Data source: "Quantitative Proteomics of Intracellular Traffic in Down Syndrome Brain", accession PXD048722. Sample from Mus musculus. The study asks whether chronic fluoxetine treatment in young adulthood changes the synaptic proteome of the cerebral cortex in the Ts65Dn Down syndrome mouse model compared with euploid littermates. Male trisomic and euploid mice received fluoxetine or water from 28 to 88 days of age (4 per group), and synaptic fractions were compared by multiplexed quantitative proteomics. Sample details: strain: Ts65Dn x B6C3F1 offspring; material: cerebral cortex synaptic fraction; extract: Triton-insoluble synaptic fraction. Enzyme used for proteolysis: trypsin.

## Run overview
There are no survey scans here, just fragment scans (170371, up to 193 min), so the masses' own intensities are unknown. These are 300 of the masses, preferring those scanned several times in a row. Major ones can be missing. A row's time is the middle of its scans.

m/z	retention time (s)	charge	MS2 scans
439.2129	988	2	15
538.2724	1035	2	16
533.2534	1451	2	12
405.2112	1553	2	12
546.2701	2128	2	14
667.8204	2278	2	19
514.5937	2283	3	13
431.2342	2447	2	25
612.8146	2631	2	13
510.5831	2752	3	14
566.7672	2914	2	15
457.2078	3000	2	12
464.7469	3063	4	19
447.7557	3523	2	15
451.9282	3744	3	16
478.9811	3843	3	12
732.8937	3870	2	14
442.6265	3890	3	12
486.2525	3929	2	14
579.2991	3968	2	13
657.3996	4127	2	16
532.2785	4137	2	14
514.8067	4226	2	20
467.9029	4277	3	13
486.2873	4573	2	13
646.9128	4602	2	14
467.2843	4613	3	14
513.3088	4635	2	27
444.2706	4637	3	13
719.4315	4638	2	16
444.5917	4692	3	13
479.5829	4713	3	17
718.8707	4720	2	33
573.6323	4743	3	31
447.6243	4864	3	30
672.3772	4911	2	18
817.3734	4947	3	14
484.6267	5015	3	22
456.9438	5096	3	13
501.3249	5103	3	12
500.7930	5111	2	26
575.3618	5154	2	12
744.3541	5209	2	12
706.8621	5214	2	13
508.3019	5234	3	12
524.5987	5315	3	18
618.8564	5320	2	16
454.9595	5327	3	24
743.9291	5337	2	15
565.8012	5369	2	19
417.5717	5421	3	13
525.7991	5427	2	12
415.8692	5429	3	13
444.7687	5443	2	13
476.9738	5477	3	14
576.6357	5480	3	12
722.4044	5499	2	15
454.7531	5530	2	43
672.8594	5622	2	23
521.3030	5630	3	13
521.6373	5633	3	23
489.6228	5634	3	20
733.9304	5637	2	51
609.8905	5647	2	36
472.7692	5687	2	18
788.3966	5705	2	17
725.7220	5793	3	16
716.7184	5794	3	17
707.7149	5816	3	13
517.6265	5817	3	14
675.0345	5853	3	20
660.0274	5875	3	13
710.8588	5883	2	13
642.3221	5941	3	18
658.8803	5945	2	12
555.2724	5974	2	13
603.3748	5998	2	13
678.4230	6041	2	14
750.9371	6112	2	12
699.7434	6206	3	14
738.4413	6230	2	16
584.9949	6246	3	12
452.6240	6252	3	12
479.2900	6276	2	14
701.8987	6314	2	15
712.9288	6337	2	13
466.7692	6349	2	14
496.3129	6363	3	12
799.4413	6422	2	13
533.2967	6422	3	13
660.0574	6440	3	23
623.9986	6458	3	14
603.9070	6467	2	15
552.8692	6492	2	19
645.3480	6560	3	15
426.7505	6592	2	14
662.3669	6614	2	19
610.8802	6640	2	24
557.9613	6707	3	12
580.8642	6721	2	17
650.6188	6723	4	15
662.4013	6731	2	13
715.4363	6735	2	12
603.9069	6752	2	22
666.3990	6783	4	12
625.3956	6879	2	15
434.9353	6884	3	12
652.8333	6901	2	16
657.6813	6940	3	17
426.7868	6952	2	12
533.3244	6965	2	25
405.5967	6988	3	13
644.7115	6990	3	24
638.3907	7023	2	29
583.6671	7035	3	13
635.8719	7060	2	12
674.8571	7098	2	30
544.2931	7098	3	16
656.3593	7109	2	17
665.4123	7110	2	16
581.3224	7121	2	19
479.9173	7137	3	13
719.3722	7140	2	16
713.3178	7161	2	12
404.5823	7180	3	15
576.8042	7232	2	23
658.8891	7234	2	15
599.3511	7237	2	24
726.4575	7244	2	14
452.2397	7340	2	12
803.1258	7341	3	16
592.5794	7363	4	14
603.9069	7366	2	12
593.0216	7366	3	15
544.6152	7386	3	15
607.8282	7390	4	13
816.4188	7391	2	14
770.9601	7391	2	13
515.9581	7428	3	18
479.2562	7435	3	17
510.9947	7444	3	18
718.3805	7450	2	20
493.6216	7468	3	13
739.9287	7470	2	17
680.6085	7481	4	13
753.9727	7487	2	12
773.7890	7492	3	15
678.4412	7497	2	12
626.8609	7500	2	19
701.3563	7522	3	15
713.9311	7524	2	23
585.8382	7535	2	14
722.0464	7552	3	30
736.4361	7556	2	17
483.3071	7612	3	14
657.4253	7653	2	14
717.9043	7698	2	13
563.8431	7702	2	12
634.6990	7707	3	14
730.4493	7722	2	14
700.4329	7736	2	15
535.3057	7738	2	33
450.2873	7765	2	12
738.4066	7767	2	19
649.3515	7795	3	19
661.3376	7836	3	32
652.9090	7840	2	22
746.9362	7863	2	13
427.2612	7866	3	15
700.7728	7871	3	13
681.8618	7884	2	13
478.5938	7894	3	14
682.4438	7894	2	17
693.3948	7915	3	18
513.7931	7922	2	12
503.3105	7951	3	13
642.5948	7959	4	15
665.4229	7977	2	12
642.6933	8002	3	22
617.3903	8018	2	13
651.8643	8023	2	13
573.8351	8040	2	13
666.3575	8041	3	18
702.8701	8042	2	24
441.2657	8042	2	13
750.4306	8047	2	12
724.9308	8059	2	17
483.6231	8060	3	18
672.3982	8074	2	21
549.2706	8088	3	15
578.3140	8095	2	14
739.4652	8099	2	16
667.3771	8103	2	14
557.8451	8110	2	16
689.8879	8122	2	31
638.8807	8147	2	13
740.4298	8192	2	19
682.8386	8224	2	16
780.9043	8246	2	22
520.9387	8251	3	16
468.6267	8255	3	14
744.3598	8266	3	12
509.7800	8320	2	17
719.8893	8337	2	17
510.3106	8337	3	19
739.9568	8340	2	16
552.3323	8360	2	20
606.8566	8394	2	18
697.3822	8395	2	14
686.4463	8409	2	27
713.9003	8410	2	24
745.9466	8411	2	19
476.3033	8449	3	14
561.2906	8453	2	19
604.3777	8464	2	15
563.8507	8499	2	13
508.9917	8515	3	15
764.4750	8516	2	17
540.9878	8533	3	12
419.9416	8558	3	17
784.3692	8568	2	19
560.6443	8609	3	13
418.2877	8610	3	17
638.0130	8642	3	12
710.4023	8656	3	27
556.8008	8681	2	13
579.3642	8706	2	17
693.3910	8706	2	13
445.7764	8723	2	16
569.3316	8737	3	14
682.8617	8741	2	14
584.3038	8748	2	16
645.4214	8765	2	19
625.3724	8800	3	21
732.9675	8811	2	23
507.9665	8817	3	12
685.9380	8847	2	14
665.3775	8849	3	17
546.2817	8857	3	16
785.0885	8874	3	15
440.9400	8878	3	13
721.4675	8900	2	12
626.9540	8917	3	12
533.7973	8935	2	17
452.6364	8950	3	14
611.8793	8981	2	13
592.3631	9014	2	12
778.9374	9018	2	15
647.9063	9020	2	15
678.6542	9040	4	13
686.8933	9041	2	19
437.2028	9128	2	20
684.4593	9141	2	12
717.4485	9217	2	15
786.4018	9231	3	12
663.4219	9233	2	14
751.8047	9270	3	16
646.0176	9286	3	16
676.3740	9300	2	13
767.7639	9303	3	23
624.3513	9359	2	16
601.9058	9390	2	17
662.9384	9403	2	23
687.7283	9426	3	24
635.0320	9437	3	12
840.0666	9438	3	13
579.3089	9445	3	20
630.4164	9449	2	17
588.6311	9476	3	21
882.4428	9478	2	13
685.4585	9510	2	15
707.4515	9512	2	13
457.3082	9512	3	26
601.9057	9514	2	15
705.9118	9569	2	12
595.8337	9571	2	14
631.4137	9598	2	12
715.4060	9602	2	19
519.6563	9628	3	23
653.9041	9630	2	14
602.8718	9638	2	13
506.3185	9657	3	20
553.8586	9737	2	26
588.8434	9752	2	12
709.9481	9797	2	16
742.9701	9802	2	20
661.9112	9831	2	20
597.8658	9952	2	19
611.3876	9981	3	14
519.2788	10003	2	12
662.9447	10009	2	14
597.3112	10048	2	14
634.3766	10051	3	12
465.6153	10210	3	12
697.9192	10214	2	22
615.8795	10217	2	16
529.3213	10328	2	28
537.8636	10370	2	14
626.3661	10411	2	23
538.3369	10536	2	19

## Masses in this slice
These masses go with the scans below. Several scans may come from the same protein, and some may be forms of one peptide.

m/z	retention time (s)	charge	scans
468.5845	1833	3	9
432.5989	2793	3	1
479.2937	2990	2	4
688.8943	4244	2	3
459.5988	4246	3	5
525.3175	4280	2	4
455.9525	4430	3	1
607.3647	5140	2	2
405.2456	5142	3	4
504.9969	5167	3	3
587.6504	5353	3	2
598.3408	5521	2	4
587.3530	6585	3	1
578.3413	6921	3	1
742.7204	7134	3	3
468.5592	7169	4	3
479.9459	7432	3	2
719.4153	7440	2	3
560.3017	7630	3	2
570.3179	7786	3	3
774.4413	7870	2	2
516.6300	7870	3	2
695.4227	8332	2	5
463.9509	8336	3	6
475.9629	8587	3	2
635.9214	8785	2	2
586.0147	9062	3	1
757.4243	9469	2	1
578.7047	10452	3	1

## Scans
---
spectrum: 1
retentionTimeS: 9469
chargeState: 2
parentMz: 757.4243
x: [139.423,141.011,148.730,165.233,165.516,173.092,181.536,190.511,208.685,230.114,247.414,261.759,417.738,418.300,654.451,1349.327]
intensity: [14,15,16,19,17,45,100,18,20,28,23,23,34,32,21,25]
Matches:
1. [TMTpro]-LSYTTISTLGPG, very likely, 90%
Protein: Gastrin/cholecystokinin type B receptor (Cckbr, P56481)
Assignments:
m/z 173.092: y2
m/z 230.114: y3
m/z 418.300: b1

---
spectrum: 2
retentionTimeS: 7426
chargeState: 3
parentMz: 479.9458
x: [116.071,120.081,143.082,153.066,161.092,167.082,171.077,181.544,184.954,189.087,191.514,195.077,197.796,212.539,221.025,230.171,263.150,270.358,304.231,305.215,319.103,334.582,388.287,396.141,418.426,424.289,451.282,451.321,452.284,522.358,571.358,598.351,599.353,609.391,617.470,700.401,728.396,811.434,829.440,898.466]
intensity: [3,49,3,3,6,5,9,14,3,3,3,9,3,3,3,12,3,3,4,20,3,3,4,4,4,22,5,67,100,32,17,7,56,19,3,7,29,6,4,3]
Matches:
1. [TMTpro]-FFETSAK[TMTpro], near certain, 99%
Protein: Ras-related protein Rab-10 (Rab10, P61027) (or a close relative)
Assignments:
m/z 120.081: imm F
m/z 161.092: int TS-CO
m/z 171.077: int TS-H2O
m/z 189.087: int TS
m/z 305.215: tag ion
m/z 424.289: a1
m/z 451.321: y1
m/z 452.284: b1
m/z 522.358: y2
m/z 571.358: a2
m/z 599.353: b2
m/z 609.391: y3
m/z 700.401: a3
m/z 728.396: b3
m/z 811.434: b4-H2O
m/z 829.440: b4
m/z 898.466: b5-H2O

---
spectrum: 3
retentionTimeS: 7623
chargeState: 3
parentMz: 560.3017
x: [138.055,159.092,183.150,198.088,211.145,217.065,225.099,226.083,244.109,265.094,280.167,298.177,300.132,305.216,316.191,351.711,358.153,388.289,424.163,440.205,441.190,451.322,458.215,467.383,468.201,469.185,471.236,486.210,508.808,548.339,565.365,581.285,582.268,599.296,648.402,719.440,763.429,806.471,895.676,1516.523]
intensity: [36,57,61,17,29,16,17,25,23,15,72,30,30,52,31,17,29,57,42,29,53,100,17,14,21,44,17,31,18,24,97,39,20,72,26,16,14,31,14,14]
Matches:
1. QNGWLPISAM[Oxidation]NK[TMTpro], very likely, 90%
Protein: NADH dehydrogenase [ubiquinone] flavoprotein 2, mitochondrial (Ndufv2, Q9D6J6)
Assignments:
m/z 159.092: imm W
m/z 183.150: int LP-CO
m/z 211.145: int LP
m/z 225.099: b2-H2O
m/z 226.083: b2-NH3
m/z 244.109: int GW
m/z 280.167: int PIS-H2O
m/z 298.177: int PIS
m/z 300.132: b3
m/z 305.216: tag ion
m/z 358.153: int NGW
m/z 451.322: y1
m/z 458.215: a4
m/z 468.201: b4-H2O
m/z 469.185: b4-NH3
m/z 471.236: int NGWL
m/z 486.210: b4
m/z 548.339: y2-NH3
m/z 565.365: y2
m/z 581.285: b5-H2O
m/z 582.268: b5-NH3
m/z 599.296: b5
m/z 648.402: y3-CH4SO
m/z 719.440: y4-CH4SO
m/z 806.471: y5-CH4SO

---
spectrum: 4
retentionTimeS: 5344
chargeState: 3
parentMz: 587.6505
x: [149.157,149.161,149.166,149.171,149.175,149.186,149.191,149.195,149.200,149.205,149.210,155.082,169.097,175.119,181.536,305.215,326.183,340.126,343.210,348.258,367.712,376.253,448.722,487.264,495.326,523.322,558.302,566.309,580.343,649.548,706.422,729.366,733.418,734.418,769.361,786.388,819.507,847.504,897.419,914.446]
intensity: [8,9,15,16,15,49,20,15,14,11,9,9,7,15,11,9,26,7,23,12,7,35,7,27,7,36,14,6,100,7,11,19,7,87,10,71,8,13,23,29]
Matches:
1. [TMTpro]-AFGPGLQGGNAGSPAR, near certain, 99%
Protein: Filamin-A (Flna, Q8BTM8)
Assignments:
m/z 155.082: int GP
m/z 169.097: int PA
m/z 175.119: y1
m/z 305.215: tag ion
m/z 326.183: y3-NH3
m/z 343.210: y3
m/z 348.258: a1
m/z 376.253: b1
m/z 448.722: y10-H2O++
m/z 487.264: y5
m/z 495.326: a2
m/z 523.322: b2
m/z 558.302: y6
m/z 580.343: b3
m/z 706.422: a5
m/z 729.366: y8
m/z 734.418: b5
m/z 769.361: y9-NH3
m/z 786.388: y9
m/z 819.507: a6
m/z 847.504: b6
m/z 897.419: y10-NH3
m/z 914.446: y10

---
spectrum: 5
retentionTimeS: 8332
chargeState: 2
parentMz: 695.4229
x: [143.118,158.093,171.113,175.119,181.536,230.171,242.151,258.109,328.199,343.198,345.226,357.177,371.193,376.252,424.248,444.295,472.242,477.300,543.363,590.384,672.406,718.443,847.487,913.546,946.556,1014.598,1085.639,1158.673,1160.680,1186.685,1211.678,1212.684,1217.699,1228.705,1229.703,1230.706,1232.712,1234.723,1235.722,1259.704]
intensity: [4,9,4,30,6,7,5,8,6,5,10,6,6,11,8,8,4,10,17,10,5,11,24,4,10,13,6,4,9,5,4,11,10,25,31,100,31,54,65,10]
Matches:
1. [TMTpro]-ATLQEVVGLR, near certain, 99%
Protein: Immunoglobulin superfamily member 8 (Igsf8, Q8R366)
Assignments:
m/z 158.093: y1-NH3
m/z 175.119: y1
m/z 328.199: y3-NH3
m/z 343.198: int TLQ
m/z 345.226: y3
m/z 357.177: int QEV
m/z 371.193: int LQE
m/z 376.252: b1
m/z 444.295: y4
m/z 472.242: int TLQE
m/z 477.300: b2
m/z 543.363: y5
m/z 590.384: b3
m/z 672.406: y6
m/z 718.443: b4
m/z 847.487: b5
m/z 913.546: y8
m/z 946.556: b6
m/z 1014.598: y9

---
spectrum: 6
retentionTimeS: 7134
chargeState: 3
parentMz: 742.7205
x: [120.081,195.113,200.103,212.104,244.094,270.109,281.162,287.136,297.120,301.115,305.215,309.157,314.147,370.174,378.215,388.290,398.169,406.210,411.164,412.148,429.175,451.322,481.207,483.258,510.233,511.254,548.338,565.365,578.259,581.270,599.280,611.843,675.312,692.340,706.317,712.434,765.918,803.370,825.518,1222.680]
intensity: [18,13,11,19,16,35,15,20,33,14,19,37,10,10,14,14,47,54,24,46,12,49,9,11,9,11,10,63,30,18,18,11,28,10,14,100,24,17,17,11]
Matches:
1. QGQDVAPPPNPGDQIFNK[TMTpro], near certain, 99%
Protein: Microtubule-associated protein RP/EB family member 3 (Mapre3, Q6PER3)
Assignments:
m/z 120.081: imm F
m/z 195.113: int PP
m/z 212.104: int PN
m/z 244.094: int QD
m/z 270.109: int PGD
m/z 297.120: b3-NH3
m/z 301.115: int GQD
m/z 305.215: tag ion
m/z 309.157: int PPN
m/z 314.147: b3
m/z 398.169: int PGDQ
m/z 406.210: int PPPN
m/z 411.164: b4-H2O
m/z 412.148: b4-NH3
m/z 429.175: b4
m/z 451.322: y1
m/z 481.207: int PNPGD
m/z 510.233: b5-H2O
m/z 511.254: int PGDQI
m/z 548.338: y2-NH3
m/z 565.365: y2
m/z 578.259: int PPNPGD
m/z 581.270: b6-H2O
m/z 599.280: b6
m/z 611.843: y8++
m/z 712.434: y3
m/z 765.918: y11++
m/z 825.518: y4
m/z 1222.680: y8

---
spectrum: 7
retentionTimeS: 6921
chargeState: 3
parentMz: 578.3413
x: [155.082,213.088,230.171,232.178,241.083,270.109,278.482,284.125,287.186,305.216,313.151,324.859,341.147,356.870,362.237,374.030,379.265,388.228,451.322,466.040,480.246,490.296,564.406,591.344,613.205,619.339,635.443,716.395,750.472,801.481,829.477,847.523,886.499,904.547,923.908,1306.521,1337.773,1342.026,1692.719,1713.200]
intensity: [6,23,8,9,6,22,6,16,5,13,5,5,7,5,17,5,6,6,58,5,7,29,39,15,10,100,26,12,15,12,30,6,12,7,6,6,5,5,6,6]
Matches:
1. [TMTpro]-GQEPLGPDALK[TMTpro], near certain, 99%
Protein: Ribosome quality control complex subunit TCF25 (Tcf25, Q8R3L2)
Assignments:
m/z 155.082: int GP
m/z 213.088: int PD
m/z 270.109: int GPD
m/z 284.125: int PDA
m/z 305.216: tag ion
m/z 341.147: int GPDA
m/z 362.237: b1
m/z 451.322: y1
m/z 480.246: int PLGPD
m/z 490.296: b2
m/z 564.406: y2
m/z 591.344: a3
m/z 619.339: b3
m/z 635.443: y3
m/z 716.395: b4
m/z 750.472: y4
m/z 801.481: a5
m/z 829.477: b5
m/z 847.523: y5
m/z 886.499: b6
m/z 904.547: y6

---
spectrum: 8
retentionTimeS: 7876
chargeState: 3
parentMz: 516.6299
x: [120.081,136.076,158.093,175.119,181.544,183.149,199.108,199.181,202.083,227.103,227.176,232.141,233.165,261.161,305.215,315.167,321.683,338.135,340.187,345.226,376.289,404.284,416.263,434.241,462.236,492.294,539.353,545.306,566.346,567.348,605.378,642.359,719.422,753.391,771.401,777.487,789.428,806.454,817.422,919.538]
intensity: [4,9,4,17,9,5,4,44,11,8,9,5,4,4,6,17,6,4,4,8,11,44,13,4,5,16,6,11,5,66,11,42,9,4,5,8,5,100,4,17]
Matches:
1. [TMTpro]-VYPLEPELQR, near certain, 99%
Protein: Acyl-CoA dehydrogenase family member 10 (Acad10, Q8K370)
Assignments:
m/z 136.076: imm Y
m/z 158.093: y1-NH3
m/z 175.119: y1
m/z 199.108: int EP-CO
m/z 227.103: int EP
m/z 305.215: tag ion
m/z 321.683: y5++
m/z 340.187: int PLE
m/z 376.289: a1
m/z 404.284: b1
m/z 416.263: y3
m/z 539.353: a2
m/z 545.306: y4
m/z 567.348: b2
m/z 642.359: y5
m/z 753.391: y6-H2O
m/z 771.401: y6
m/z 777.487: b4

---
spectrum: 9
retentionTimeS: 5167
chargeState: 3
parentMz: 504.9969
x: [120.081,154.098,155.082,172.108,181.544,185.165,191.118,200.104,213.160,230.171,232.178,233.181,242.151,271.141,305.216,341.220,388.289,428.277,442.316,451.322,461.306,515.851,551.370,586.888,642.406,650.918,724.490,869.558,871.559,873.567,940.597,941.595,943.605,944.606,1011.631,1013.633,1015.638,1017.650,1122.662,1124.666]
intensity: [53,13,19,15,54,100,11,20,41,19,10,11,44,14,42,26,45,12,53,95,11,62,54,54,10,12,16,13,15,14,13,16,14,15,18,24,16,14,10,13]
Matches:
1. VLQAAFK[TMTpro]K[TMTpro], near certain, 99%
Protein: Microtubule-associated protein RP/EB family member 3 (Mapre3, Q6PER3)
Assignments:
m/z 120.081: imm F
m/z 172.108: int QA-CO
m/z 185.165: a2
m/z 200.104: int QA
m/z 213.160: b2
m/z 242.151: int LQ
m/z 271.141: int QAA
m/z 305.216: tag ion
m/z 341.220: b3
m/z 442.316: y2++
m/z 451.322: y1
m/z 515.851: y3++
m/z 551.370: y4++
m/z 586.888: y5++
m/z 642.406: y6-NH3++
m/z 650.918: y6++

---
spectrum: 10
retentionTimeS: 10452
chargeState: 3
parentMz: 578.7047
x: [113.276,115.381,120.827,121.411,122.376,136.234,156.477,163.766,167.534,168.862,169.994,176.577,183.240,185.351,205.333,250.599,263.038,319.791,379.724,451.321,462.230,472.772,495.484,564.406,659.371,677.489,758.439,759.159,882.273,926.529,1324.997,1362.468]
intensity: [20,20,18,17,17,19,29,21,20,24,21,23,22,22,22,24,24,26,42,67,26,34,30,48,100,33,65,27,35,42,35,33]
Matches:
1. [TMTpro]-AGPEVVSLLLK[TMTpro], near certain, 99%
Protein: Ankyrin repeat domain-containing protein 34B (Ankrd34b, Q3UUF8)
Assignments:
m/z 451.321: y1
m/z 564.406: y2
m/z 659.371: b4
m/z 677.489: y3
m/z 758.439: b5
m/z 926.529: b7-H2O

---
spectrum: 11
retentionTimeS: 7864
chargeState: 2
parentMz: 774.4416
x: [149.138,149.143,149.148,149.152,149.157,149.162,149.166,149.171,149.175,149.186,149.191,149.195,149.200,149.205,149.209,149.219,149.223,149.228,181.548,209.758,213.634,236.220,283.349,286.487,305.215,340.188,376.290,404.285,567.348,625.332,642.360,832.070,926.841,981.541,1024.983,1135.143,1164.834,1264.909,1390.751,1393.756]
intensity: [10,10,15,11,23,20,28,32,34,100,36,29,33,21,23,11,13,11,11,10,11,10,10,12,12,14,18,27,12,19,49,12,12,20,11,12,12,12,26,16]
The same neutral mass as scan 8, at another charge and at about the same time. The peaks in common include scan 8's b1, b2 and y5.
Matches:
1. [TMTpro]-VYPLEPELQR, very likely, 90%
Protein: Acyl-CoA dehydrogenase family member 10 (Acad10, Q8K370)
Assignments:
m/z 305.215: tag ion
m/z 376.290: a1
m/z 404.285: b1
m/z 567.348: b2
m/z 625.332: y5-NH3
m/z 642.360: y5
m/z 981.541: y8

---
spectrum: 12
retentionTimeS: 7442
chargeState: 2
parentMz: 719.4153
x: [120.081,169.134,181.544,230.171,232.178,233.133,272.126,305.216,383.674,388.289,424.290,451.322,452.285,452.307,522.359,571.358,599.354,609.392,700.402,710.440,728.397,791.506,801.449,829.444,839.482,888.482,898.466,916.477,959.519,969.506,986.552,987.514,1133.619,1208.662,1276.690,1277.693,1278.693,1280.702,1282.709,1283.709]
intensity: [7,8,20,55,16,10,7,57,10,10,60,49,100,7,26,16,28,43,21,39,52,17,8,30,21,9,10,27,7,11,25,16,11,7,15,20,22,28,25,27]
The same neutral mass as scan 2, at another charge and at about the same time. Recurring here: scan 2's b1, b2, b3, b4, y1, y2 and y3.
Matches:
1. [TMTpro]-FFETSAK[TMTpro], near certain, 99%
Protein: Ras-related protein Rab-10 (Rab10, P61027) (or a close relative)
Assignments:
m/z 120.081: imm F
m/z 305.216: tag ion
m/z 424.290: a1
m/z 451.322: y1
m/z 452.285: b1
m/z 522.359: y2
m/z 571.358: a2
m/z 599.354: b2
m/z 609.392: y3
m/z 700.402: a3
m/z 710.440: y4
m/z 728.397: b3
m/z 801.449: a4
m/z 829.444: b4
m/z 839.482: y5
m/z 888.482: a5
m/z 898.466: b5-H2O
m/z 916.477: b5
m/z 959.519: a6
m/z 969.506: b6-H2O
m/z 986.552: y6
m/z 987.514: b6

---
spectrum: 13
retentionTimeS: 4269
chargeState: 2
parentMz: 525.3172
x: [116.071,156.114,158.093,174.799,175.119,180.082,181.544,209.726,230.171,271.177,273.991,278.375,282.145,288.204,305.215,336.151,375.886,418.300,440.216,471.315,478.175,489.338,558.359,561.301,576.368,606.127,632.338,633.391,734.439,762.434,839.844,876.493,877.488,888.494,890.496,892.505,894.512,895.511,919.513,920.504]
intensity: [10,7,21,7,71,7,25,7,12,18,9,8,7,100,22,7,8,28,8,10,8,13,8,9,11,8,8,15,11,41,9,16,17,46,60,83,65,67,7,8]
Matches:
1. [TMTpro]-LASGELR, near certain, 98%
Protein: Immunoglobulin superfamily member 8 (Igsf8, Q8R366)
Assignments:
m/z 158.093: y1-NH3
m/z 175.119: y1
m/z 271.177: y2-NH3
m/z 288.204: y2
m/z 305.215: tag ion
m/z 418.300: b1
m/z 489.338: b2
m/z 558.359: b3-H2O
m/z 561.301: y5
m/z 576.368: b3
m/z 632.338: y6
m/z 633.391: b4
m/z 734.439: a5
m/z 762.434: b5

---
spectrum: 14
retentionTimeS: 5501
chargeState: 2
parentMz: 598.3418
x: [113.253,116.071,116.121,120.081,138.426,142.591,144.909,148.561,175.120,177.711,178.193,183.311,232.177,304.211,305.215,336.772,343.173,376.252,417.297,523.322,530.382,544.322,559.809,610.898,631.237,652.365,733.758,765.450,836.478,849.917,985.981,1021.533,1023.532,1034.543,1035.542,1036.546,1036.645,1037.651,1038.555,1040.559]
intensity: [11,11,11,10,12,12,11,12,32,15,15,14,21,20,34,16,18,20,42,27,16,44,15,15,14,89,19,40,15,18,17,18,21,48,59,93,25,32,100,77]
Matches:
1. [TMTpro]-AFEIAQGR, near certain, 99%
Protein: a variant or close relative of Acyl-CoA dehydrogenase family member 10 (Acad10, Q8K370)
Assignments:
m/z 120.081: imm F
m/z 175.120: y1
m/z 305.215: tag ion
m/z 343.173: y3-NH3
m/z 376.252: b1
m/z 523.322: b2
m/z 544.322: y5
m/z 652.365: b3
m/z 765.450: b4

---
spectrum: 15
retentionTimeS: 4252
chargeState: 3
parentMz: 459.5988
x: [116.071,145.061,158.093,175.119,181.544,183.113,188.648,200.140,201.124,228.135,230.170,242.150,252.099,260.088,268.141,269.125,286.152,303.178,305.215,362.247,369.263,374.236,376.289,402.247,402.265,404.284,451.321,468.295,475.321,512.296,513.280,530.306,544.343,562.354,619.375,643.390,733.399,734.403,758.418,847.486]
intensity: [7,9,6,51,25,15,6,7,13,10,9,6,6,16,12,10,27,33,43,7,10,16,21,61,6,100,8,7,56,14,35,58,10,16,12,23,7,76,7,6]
Matches:
1. [TMTpro]-VASGDLQVQR, near certain, 99%
Protein: Immunoglobulin superfamily member 8 (Igsf8, Q8R366)
Assignments:
m/z 145.061: int SG
m/z 158.093: y1-NH3
m/z 175.119: y1
m/z 200.140: int QV-CO
m/z 228.135: int QV
m/z 242.150: int LQ
m/z 260.088: int SGD
m/z 286.152: y2-NH3
m/z 303.178: y2
m/z 305.215: tag ion
m/z 376.289: a1
m/z 402.247: y3
m/z 404.284: b1
m/z 475.321: b2
m/z 512.296: y4-H2O
m/z 513.280: y4-NH3
m/z 530.306: y4
m/z 544.343: b3-H2O
m/z 562.354: b3
m/z 619.375: b4
m/z 643.390: y5
m/z 734.403: b5
m/z 758.418: y6
m/z 847.486: b6

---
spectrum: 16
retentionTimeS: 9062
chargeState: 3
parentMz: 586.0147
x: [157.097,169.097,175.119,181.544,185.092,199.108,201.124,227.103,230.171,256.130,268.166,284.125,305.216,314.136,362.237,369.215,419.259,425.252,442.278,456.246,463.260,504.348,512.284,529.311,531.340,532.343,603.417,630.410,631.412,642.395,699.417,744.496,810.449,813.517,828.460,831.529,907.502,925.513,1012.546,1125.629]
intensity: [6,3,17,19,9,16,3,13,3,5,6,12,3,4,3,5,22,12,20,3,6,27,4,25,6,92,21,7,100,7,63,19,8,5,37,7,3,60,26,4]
Matches:
1. [TMTpro]-GGLVISPEGLSPAVR, near certain, 99%
Protein: Acyl-CoA dehydrogenase family member 10 (Acad10, Q8K370)
Assignments:
m/z 157.097: int SP-CO
m/z 169.097: int PA
m/z 175.119: y1
m/z 185.092: int SP
m/z 199.108: int PE-CO
m/z 201.124: int IS
m/z 227.103: int PE
m/z 256.130: int SPA
m/z 268.166: int PAV
m/z 284.125: int PEG
m/z 305.216: tag ion
m/z 314.136: int SPE
m/z 362.237: b1
m/z 369.215: int LSPA
m/z 419.259: b2
m/z 425.252: y4-NH3
m/z 442.278: y4
m/z 463.260: y9++
m/z 504.348: a3
m/z 512.284: y5-NH3
m/z 529.311: y5
m/z 532.343: b3
m/z 603.417: a4
m/z 631.412: b4
m/z 642.395: y6
m/z 699.417: y7
m/z 744.496: b5
m/z 810.449: y8-H2O
m/z 813.517: b6-H2O
m/z 828.460: y8
m/z 831.529: b6
m/z 907.502: y9-H2O
m/z 925.513: y9
m/z 1012.546: y10
m/z 1125.629: y11

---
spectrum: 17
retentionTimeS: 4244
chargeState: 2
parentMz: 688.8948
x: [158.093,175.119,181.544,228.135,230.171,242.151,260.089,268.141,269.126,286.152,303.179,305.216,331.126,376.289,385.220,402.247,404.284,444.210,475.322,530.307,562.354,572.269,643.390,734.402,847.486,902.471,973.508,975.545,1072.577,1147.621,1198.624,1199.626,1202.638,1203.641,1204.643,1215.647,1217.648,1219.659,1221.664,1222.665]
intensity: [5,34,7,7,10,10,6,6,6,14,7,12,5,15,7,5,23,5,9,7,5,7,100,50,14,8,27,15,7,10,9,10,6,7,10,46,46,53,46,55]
Same neutral mass as scan 15, in a different charge state and at about the same time. Shared peaks include that scan's b3, b5, b6, y1, y2, y3, y4 and y5.
Matches:
1. [TMTpro]-VASGDLQVQR, near certain, 99%
Protein: Immunoglobulin superfamily member 8 (Igsf8, Q8R366)
Assignments:
m/z 158.093: y1-NH3
m/z 175.119: y1
m/z 228.135: int QV
m/z 242.151: int LQ
m/z 260.089: int SGD
m/z 286.152: y2-NH3
m/z 303.179: y2
m/z 305.216: tag ion
m/z 331.126: int ASGD
m/z 376.289: a1
m/z 385.220: y3-NH3
m/z 402.247: y3
m/z 404.284: b1
m/z 475.322: b2
m/z 530.307: y4
m/z 562.354: b3
m/z 643.390: y5
m/z 734.402: b5
m/z 847.486: b6
m/z 902.471: y8
m/z 973.508: y9
m/z 975.545: b7

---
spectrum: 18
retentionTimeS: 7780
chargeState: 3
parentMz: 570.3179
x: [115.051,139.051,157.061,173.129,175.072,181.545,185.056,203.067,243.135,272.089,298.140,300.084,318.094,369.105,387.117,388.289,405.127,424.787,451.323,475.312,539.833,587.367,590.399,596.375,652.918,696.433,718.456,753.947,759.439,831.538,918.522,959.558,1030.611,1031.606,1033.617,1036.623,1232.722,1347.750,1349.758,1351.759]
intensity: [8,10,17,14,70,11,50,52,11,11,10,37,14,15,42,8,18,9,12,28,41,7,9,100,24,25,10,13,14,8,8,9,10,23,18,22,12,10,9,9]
Matches:
1. DSDSILETLQRK[TMTpro], near certain, 99%
Protein: NADH dehydrogenase [ubiquinone] flavoprotein 2, mitochondrial (Ndufv2, Q9D6J6)
Assignments:
m/z 175.072: a2
m/z 185.056: b2-H2O
m/z 203.067: b2
m/z 243.135: int LE
m/z 300.084: b3-H2O
m/z 318.094: b3
m/z 387.117: b4-H2O
m/z 405.127: b4
m/z 424.787: y4++
m/z 451.323: y1
m/z 475.312: y5++
m/z 539.833: y6++
m/z 587.367: y7-H2O++
m/z 590.399: y2-NH3
m/z 596.375: y7++
m/z 652.918: y8++
m/z 696.433: y9++
m/z 718.456: y3-NH3
m/z 753.947: y10++
m/z 831.538: y4-NH3

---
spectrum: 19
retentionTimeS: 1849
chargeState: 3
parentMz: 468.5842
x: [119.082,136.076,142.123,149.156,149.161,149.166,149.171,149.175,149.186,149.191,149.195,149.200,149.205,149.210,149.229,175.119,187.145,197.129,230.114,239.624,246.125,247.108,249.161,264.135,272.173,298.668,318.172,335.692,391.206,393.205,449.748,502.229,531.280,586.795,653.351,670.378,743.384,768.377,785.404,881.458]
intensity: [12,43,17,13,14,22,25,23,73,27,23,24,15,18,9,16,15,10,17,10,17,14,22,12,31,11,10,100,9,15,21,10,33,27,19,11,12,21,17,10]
Matches: no peptide assigned

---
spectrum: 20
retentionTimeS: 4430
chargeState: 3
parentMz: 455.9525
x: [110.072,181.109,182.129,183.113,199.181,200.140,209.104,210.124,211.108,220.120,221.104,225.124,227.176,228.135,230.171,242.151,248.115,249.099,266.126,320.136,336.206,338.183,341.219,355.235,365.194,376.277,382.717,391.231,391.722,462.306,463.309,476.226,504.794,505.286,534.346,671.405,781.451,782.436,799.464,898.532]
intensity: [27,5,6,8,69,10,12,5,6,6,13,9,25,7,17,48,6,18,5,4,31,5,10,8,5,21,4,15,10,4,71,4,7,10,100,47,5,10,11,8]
Matches:
1. VAAILQGVYK[TMTpro], toss-up, 45%
2. VAAILQVGYK[TMTpro], long shot, 5%
These differ by one swap of neighbours.
Protein: Acyl-CoA dehydrogenase family member 10 (Acad10, Q8K370), if the peptide is right
Assignments, assuming the first:
m/z 242.151: b3
m/z 355.235: b4
m/z 898.532: y5

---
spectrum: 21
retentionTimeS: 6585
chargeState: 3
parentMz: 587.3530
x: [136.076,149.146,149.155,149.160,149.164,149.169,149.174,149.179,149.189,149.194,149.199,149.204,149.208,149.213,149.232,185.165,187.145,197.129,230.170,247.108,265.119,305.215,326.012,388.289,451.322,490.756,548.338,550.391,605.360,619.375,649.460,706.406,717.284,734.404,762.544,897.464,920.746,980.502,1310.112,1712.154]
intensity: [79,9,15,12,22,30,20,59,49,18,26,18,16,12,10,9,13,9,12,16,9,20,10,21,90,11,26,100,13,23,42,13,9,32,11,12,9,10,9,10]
Matches:
1. DK[TMTpro]GEYTLVVK[TMTpro], near certain, 99%
Protein: Filamin-A (Flna, Q8BTM8)
Assignments:
m/z 136.076: imm Y
m/z 247.108: int YT-H2O
m/z 265.119: int YT
m/z 305.215: tag ion
m/z 451.322: y1
m/z 490.756: b6-H2O++
m/z 548.338: b2
m/z 550.391: y2
m/z 605.360: b3
m/z 619.375: int K[TMTpro]GE
m/z 649.460: y3
m/z 706.406: a4
m/z 734.404: b4
m/z 762.544: y4
m/z 897.464: b5
m/z 980.502: b6-H2O

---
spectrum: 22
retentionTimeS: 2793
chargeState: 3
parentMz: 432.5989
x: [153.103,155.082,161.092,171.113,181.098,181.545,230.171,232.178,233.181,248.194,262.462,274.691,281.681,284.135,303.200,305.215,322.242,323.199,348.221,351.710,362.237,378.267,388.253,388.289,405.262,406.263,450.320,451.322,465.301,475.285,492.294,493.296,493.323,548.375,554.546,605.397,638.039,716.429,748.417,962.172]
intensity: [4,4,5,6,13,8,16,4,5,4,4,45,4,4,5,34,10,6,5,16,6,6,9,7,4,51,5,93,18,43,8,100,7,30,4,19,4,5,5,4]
Matches:
1. [TMTpro]-TSPTGPK[TMTpro], very likely, 95%
Protein: Microtubule-associated protein RP/EB family member 3 (Mapre3, Q6PER3)
Assignments:
m/z 155.082: int GP
m/z 274.691: y2++
m/z 303.200: y3++
m/z 305.215: tag ion
m/z 378.267: a1
m/z 406.263: b1
m/z 451.322: y1
m/z 465.301: a2
m/z 475.285: b2-H2O
m/z 493.296: b2
m/z 548.375: y2
m/z 605.397: y3
m/z 748.417: b5

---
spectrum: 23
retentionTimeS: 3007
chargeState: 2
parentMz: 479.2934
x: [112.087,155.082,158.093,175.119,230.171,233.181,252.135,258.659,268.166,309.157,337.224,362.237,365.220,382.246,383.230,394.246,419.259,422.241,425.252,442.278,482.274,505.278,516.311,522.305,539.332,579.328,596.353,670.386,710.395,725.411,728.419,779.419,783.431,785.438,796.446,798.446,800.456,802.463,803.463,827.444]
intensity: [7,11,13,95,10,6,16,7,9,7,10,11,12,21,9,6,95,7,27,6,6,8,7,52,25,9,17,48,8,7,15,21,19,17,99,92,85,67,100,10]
Matches:
1. [TMTpro]-GGPPGLR, very likely, 95%
Protein: Immunoglobulin superfamily member 8 (Igsf8, Q8R366)
Assignments:
m/z 112.087: imm R-NH3
m/z 158.093: y1-NH3
m/z 175.119: y1
m/z 252.135: int GPP
m/z 268.166: int PGL
m/z 309.157: int GPPG
m/z 362.237: b1
m/z 365.220: int PPGL
m/z 419.259: b2
m/z 425.252: y4-NH3
m/z 442.278: y4
m/z 516.311: b3
m/z 522.305: y5-NH3
m/z 539.332: y5
m/z 579.328: y6-NH3
m/z 596.353: y6
m/z 670.386: b5

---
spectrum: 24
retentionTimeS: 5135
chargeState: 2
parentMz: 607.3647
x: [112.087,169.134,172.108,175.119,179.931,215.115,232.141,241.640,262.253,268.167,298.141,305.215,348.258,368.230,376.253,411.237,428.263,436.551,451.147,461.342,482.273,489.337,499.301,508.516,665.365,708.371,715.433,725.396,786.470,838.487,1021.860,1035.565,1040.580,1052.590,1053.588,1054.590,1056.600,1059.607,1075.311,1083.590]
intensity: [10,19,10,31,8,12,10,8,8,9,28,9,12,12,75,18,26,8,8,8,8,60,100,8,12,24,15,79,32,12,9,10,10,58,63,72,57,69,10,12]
Matches:
1. [TMTpro]-AIPEAPVGR, near certain, 99%
Protein: Immunoglobulin superfamily member 8 (Igsf8, Q8R366)
Assignments:
m/z 112.087: imm R-NH3
m/z 175.119: y1
m/z 215.115: y2-NH3
m/z 232.141: y2
m/z 241.640: y5-NH3++
m/z 268.167: int APV
m/z 298.141: int PEA
m/z 305.215: tag ion
m/z 348.258: a1
m/z 376.253: b1
m/z 411.237: y4-NH3
m/z 428.263: y4
m/z 461.342: a2
m/z 482.273: y5-NH3
m/z 489.337: b2
m/z 499.301: y5
m/z 708.371: y7-NH3
m/z 715.433: b4
m/z 725.396: y7
m/z 786.470: b5
m/z 838.487: y8

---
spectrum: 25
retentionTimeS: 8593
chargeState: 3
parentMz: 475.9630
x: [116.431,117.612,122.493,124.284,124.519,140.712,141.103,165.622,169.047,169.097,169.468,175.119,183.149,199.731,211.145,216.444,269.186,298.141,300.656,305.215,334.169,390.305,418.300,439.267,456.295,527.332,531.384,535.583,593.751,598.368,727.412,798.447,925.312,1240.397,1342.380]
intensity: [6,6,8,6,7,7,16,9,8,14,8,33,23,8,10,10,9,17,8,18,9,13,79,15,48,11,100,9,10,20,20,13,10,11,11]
Matches:
1. [TMTpro]-LLPAEAAPLAR, near certain, 99%
Protein: Protoporphyrinogen oxidase (Ppox, P51175)
Assignments:
m/z 141.103: int PA-CO
m/z 169.097: int PA
m/z 175.119: y1
m/z 183.149: int LP-CO
m/z 211.145: int LP
m/z 298.141: int PAE
m/z 305.215: tag ion
m/z 390.305: a1
m/z 418.300: b1
m/z 439.267: y4-NH3
m/z 456.295: y4
m/z 527.332: y5
m/z 531.384: b2
m/z 598.368: y6
m/z 727.412: y7
m/z 798.447: y8

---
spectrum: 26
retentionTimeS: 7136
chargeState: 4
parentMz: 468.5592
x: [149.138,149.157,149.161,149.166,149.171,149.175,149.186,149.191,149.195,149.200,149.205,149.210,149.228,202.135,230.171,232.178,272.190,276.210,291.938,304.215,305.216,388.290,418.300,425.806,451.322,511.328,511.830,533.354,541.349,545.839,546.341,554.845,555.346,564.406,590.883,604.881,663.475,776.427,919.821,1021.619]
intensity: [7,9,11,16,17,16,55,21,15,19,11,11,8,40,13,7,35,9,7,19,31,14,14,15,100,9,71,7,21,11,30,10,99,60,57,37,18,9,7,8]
Matches:
1. [TMTpro]-LK[TMTpro]GDSVVLK[TMTpro], near certain, 99%
Protein: Immunoglobulin superfamily member 8 (Igsf8, Q8R366)
Assignments:
m/z 305.216: tag ion
m/z 418.300: b1
m/z 425.806: b2++
m/z 451.322: y1
m/z 511.830: b4++
m/z 546.341: b5-H2O++
m/z 555.346: b5++
m/z 564.406: y2
m/z 604.881: b6++
m/z 663.475: y3
m/z 1021.619: y7

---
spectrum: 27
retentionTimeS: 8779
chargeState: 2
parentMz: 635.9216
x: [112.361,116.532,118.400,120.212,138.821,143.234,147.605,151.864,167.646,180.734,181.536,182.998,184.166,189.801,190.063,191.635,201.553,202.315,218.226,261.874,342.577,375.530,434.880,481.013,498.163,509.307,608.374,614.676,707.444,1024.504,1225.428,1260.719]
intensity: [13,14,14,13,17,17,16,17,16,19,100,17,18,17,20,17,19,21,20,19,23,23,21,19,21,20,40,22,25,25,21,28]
Matches: not identified

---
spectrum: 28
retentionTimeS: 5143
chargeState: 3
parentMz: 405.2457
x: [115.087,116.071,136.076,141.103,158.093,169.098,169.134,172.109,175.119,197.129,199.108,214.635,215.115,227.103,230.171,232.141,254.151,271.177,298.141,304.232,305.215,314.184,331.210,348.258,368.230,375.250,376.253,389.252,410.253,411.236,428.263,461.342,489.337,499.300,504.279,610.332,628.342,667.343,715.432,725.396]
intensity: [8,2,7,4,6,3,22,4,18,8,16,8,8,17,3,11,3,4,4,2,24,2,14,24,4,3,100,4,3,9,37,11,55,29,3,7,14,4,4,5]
The same neutral mass as scan 24, in a different charge state and at about the same time. Recurring here: that scan's b1, b2, b4, y1, y2, y4, y5 and y7.
Matches:
1. [TMTpro]-AIPEAPVGR, near certain, 99%
Protein: Immunoglobulin superfamily member 8 (Igsf8, Q8R366)
Assignments:
m/z 141.103: int AP-CO
m/z 158.093: y1-NH3
m/z 169.098: int AP
m/z 169.134: int PV-CO
m/z 175.119: y1
m/z 197.129: int PV
m/z 199.108: int PE-CO
m/z 214.635: y4++
m/z 215.115: y2-NH3
m/z 227.103: int PE
m/z 232.141: y2
m/z 254.151: int PVG
m/z 298.141: int PEA
m/z 305.215: tag ion
m/z 314.184: y3-NH3
m/z 331.210: y3
m/z 348.258: a1
m/z 376.253: b1
m/z 410.253: y4-H2O
m/z 411.236: y4-NH3
m/z 428.263: y4
m/z 461.342: a2
m/z 489.337: b2
m/z 499.300: y5
m/z 610.332: y6-H2O
m/z 628.342: y6
m/z 715.432: b4
m/z 725.396: y7

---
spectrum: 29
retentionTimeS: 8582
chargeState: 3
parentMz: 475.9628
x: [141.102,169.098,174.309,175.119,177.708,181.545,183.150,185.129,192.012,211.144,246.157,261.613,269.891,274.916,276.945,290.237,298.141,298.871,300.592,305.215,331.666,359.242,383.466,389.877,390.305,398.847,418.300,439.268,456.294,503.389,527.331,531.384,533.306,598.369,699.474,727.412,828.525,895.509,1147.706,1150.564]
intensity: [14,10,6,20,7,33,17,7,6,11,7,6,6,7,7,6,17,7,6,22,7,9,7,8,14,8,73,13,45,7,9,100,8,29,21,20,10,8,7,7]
Same precursor as scan 25 and at about the same time. The peaks in common include scan 25's b1, b2, y1, y4, y5, y6 and y7.
Matches:
1. [TMTpro]-LLPAEAAPLAR, near certain, 99%
Protein: Protoporphyrinogen oxidase (Ppox, P51175)
Assignments:
m/z 141.102: int PA-CO
m/z 169.098: int PA
m/z 175.119: y1
m/z 183.150: int LP-CO
m/z 185.129: int LA
m/z 211.144: int LP
m/z 246.157: y2
m/z 298.141: int PAE
m/z 305.215: tag ion
m/z 359.242: y3
m/z 390.305: a1
m/z 418.300: b1
m/z 439.268: y4-NH3
m/z 456.294: y4
m/z 503.389: a2
m/z 527.331: y5
m/z 531.384: b2
m/z 598.369: y6
m/z 699.474: b4
m/z 727.412: y7
m/z 828.525: b5
m/z 895.509: y9

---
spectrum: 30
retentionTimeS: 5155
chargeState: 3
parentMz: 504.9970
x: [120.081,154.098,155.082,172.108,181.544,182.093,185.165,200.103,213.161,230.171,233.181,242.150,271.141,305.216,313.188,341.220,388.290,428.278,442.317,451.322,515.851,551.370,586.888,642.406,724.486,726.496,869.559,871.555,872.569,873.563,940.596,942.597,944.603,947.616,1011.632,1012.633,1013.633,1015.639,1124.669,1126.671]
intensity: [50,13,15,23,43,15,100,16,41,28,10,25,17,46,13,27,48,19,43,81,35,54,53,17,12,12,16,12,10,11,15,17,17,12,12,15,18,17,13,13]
Same precursor as scan 9 and at about the same time. The peaks in common include scan 9's b2, b3, y1, y2++, y3++, y4++ and y5++.
Matches:
1. VLQAAFK[TMTpro]K[TMTpro], near certain, 99%
Protein: Microtubule-associated protein RP/EB family member 3 (Mapre3, Q6PER3)
Assignments:
m/z 120.081: imm F
m/z 172.108: int QA-CO
m/z 185.165: a2
m/z 200.103: int QA
m/z 213.161: b2
m/z 242.150: int LQ
m/z 271.141: int QAA
m/z 305.216: tag ion
m/z 313.188: int LQA
m/z 341.220: b3
m/z 442.317: y2++
m/z 451.322: y1
m/z 515.851: y3++
m/z 551.370: y4++
m/z 586.888: y5++
m/z 642.406: y6-NH3++

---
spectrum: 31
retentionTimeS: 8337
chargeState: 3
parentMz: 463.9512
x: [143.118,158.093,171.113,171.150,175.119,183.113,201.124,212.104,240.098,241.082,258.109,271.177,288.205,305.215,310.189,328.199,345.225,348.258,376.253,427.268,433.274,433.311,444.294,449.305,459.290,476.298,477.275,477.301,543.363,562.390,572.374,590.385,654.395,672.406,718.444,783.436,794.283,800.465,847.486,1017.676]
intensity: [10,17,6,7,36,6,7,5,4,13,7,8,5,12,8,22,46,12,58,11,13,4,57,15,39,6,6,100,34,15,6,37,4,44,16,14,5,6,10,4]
Same neutral mass as scan 5, in a different charge state and at about the same time. Recurring here: scan 5's b3, b4, b5, y1, y3, y4, y5 and y6.
Matches:
1. [TMTpro]-ATLQEVVGLR, near certain, 99%
Protein: Immunoglobulin superfamily member 8 (Igsf8, Q8R366)
Assignments:
m/z 143.118: int GL-CO
m/z 158.093: y1-NH3
m/z 171.113: int GL
m/z 175.119: y1
m/z 240.098: int QE-H2O
m/z 258.109: int QE
m/z 271.177: y2-NH3
m/z 288.205: y2
m/z 305.215: tag ion
m/z 328.199: y3-NH3
m/z 345.225: y3
m/z 348.258: a1
m/z 376.253: b1
m/z 427.268: y4-NH3
m/z 444.294: y4
m/z 449.305: a2
m/z 459.290: b2-H2O
m/z 477.301: b2
m/z 543.363: y5
m/z 562.390: a3
m/z 572.374: b3-H2O
m/z 590.385: b3
m/z 654.395: y6-H2O
m/z 672.406: y6
m/z 718.444: b4
m/z 783.436: y7-NH3
m/z 800.465: y7
m/z 847.486: b5

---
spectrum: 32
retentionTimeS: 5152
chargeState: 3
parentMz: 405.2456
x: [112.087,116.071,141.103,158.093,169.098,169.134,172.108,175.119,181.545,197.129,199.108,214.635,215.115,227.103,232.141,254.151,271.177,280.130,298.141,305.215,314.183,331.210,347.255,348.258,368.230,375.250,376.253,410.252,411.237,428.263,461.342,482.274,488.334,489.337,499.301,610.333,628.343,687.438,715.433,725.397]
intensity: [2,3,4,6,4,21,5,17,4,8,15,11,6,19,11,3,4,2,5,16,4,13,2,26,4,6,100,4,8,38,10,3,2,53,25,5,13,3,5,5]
Same neutral mass as scan 24, in a different charge state and at about the same time. Recurring here: that scan's b1, b2, b4, y1, y2, y4, y5 and y7.
Matches:
1. [TMTpro]-AIPEAPVGR, near certain, 99%
Protein: Immunoglobulin superfamily member 8 (Igsf8, Q8R366)
Assignments:
m/z 112.087: imm R-NH3
m/z 141.103: int AP-CO
m/z 158.093: y1-NH3
m/z 169.098: int AP
m/z 169.134: int PV-CO
m/z 175.119: y1
m/z 197.129: int PV
m/z 199.108: int PE-CO
m/z 214.635: y4++
m/z 215.115: y2-NH3
m/z 227.103: int PE
m/z 232.141: y2
m/z 254.151: int PVG
m/z 280.130: int PEA-H2O
m/z 298.141: int PEA
m/z 305.215: tag ion
m/z 314.183: y3-NH3
m/z 331.210: y3
m/z 348.258: a1
m/z 376.253: b1
m/z 410.252: y4-H2O
m/z 411.237: y4-NH3
m/z 428.263: y4
m/z 461.342: a2
m/z 482.274: y5-NH3
m/z 489.337: b2
m/z 499.301: y5
m/z 610.333: y6-H2O
m/z 628.343: y6
m/z 687.438: a4
m/z 715.433: b4
m/z 725.397: y7

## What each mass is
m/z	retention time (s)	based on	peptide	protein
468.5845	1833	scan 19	not assigned	-
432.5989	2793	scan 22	[TMTpro]-TSPTGPK[TMTpro]	Mapre3
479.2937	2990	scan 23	[TMTpro]-GGPPGLR	Igsf8
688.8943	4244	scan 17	[TMTpro]-VASGDLQVQR	Igsf8
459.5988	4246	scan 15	[TMTpro]-VASGDLQVQR	Igsf8
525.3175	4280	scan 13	[TMTpro]-LASGELR	Igsf8
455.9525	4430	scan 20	VAAILQGVYK[TMTpro] (only a guess)	Acad10, if the peptide is right
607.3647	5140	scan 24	[TMTpro]-AIPEAPVGR	Igsf8
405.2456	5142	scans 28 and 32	[TMTpro]-AIPEAPVGR	Igsf8
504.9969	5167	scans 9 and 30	VLQAAFK[TMTpro]K[TMTpro]	Mapre3
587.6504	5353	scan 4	[TMTpro]-AFGPGLQGGNAGSPAR	Flna
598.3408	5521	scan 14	[TMTpro]-AFEIAQGR	a variant or close relative of Acad10
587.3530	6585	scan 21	DK[TMTpro]GEYTLVVK[TMTpro]	Flna
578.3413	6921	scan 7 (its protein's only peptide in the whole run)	[TMTpro]-GQEPLGPDALK[TMTpro]	Tcf25 (rests on one peptide)
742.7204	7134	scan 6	QGQDVAPPPNPGDQIFNK[TMTpro]	Mapre3
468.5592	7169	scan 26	[TMTpro]-LK[TMTpro]GDSVVLK[TMTpro]	Igsf8
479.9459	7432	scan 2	[TMTpro]-FFETSAK[TMTpro]	Rab10 (or a close relative)
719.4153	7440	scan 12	[TMTpro]-FFETSAK[TMTpro]	Rab10 (or a close relative)
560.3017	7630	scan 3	QNGWLPISAM[Oxidation]NK[TMTpro]	Ndufv2
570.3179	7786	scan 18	DSDSILETLQRK[TMTpro]	Ndufv2
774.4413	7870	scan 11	[TMTpro]-VYPLEPELQR	Acad10
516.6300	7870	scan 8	[TMTpro]-VYPLEPELQR	Acad10
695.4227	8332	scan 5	[TMTpro]-ATLQEVVGLR	Igsf8
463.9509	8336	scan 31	[TMTpro]-ATLQEVVGLR	Igsf8
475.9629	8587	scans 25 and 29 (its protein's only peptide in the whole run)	[TMTpro]-LLPAEAAPLAR	Ppox (rests on one peptide)
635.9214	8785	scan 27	not assigned	-
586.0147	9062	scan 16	[TMTpro]-GGLVISPEGLSPAVR	Acad10
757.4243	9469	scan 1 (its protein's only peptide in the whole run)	[TMTpro]-LSYTTISTLGPG	Cckbr (rests on one peptide)
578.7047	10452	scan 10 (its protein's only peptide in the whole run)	[TMTpro]-AGPEVVSLLLK[TMTpro]	Ankrd34b (rests on one peptide)

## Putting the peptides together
- Scans 3 and 18: 2 peptides of NADH dehydrogenase [ubiquinone] flavoprotein 2, mitochondrial (Ndufv2, Q9D6J6). These scans cover residues 88-99 and 143-154 of its 248 residues.
- Scans 4 and 21: 2 peptides of Filamin-A (Flna, Q8BTM8). These scans cover residues 1072-1087 and 2622-2631 of its 2647 residues.
- Scans 5, 13, 15, 17, 23, 24, 26, 28, 31 and 32: 6 peptides of Immunoglobulin superfamily member 8 (Igsf8, Q8R366). These scans cover residues 93-111, 203-221, 236-242 and 466-472 of its 611 residues.
- Scans 6, 9, 22 and 30: 3 peptides of Microtubule-associated protein RP/EB family member 3 (Mapre3, Q6PER3). These scans cover residues 77-84, 131-148 and 161-167 of its 281 residues.
- Scans 8, 11, 14 and 16: 3 peptides of Acyl-CoA dehydrogenase family member 10 (Acad10, Q8K370) or of its close relatives. Scan 20 may belong here too.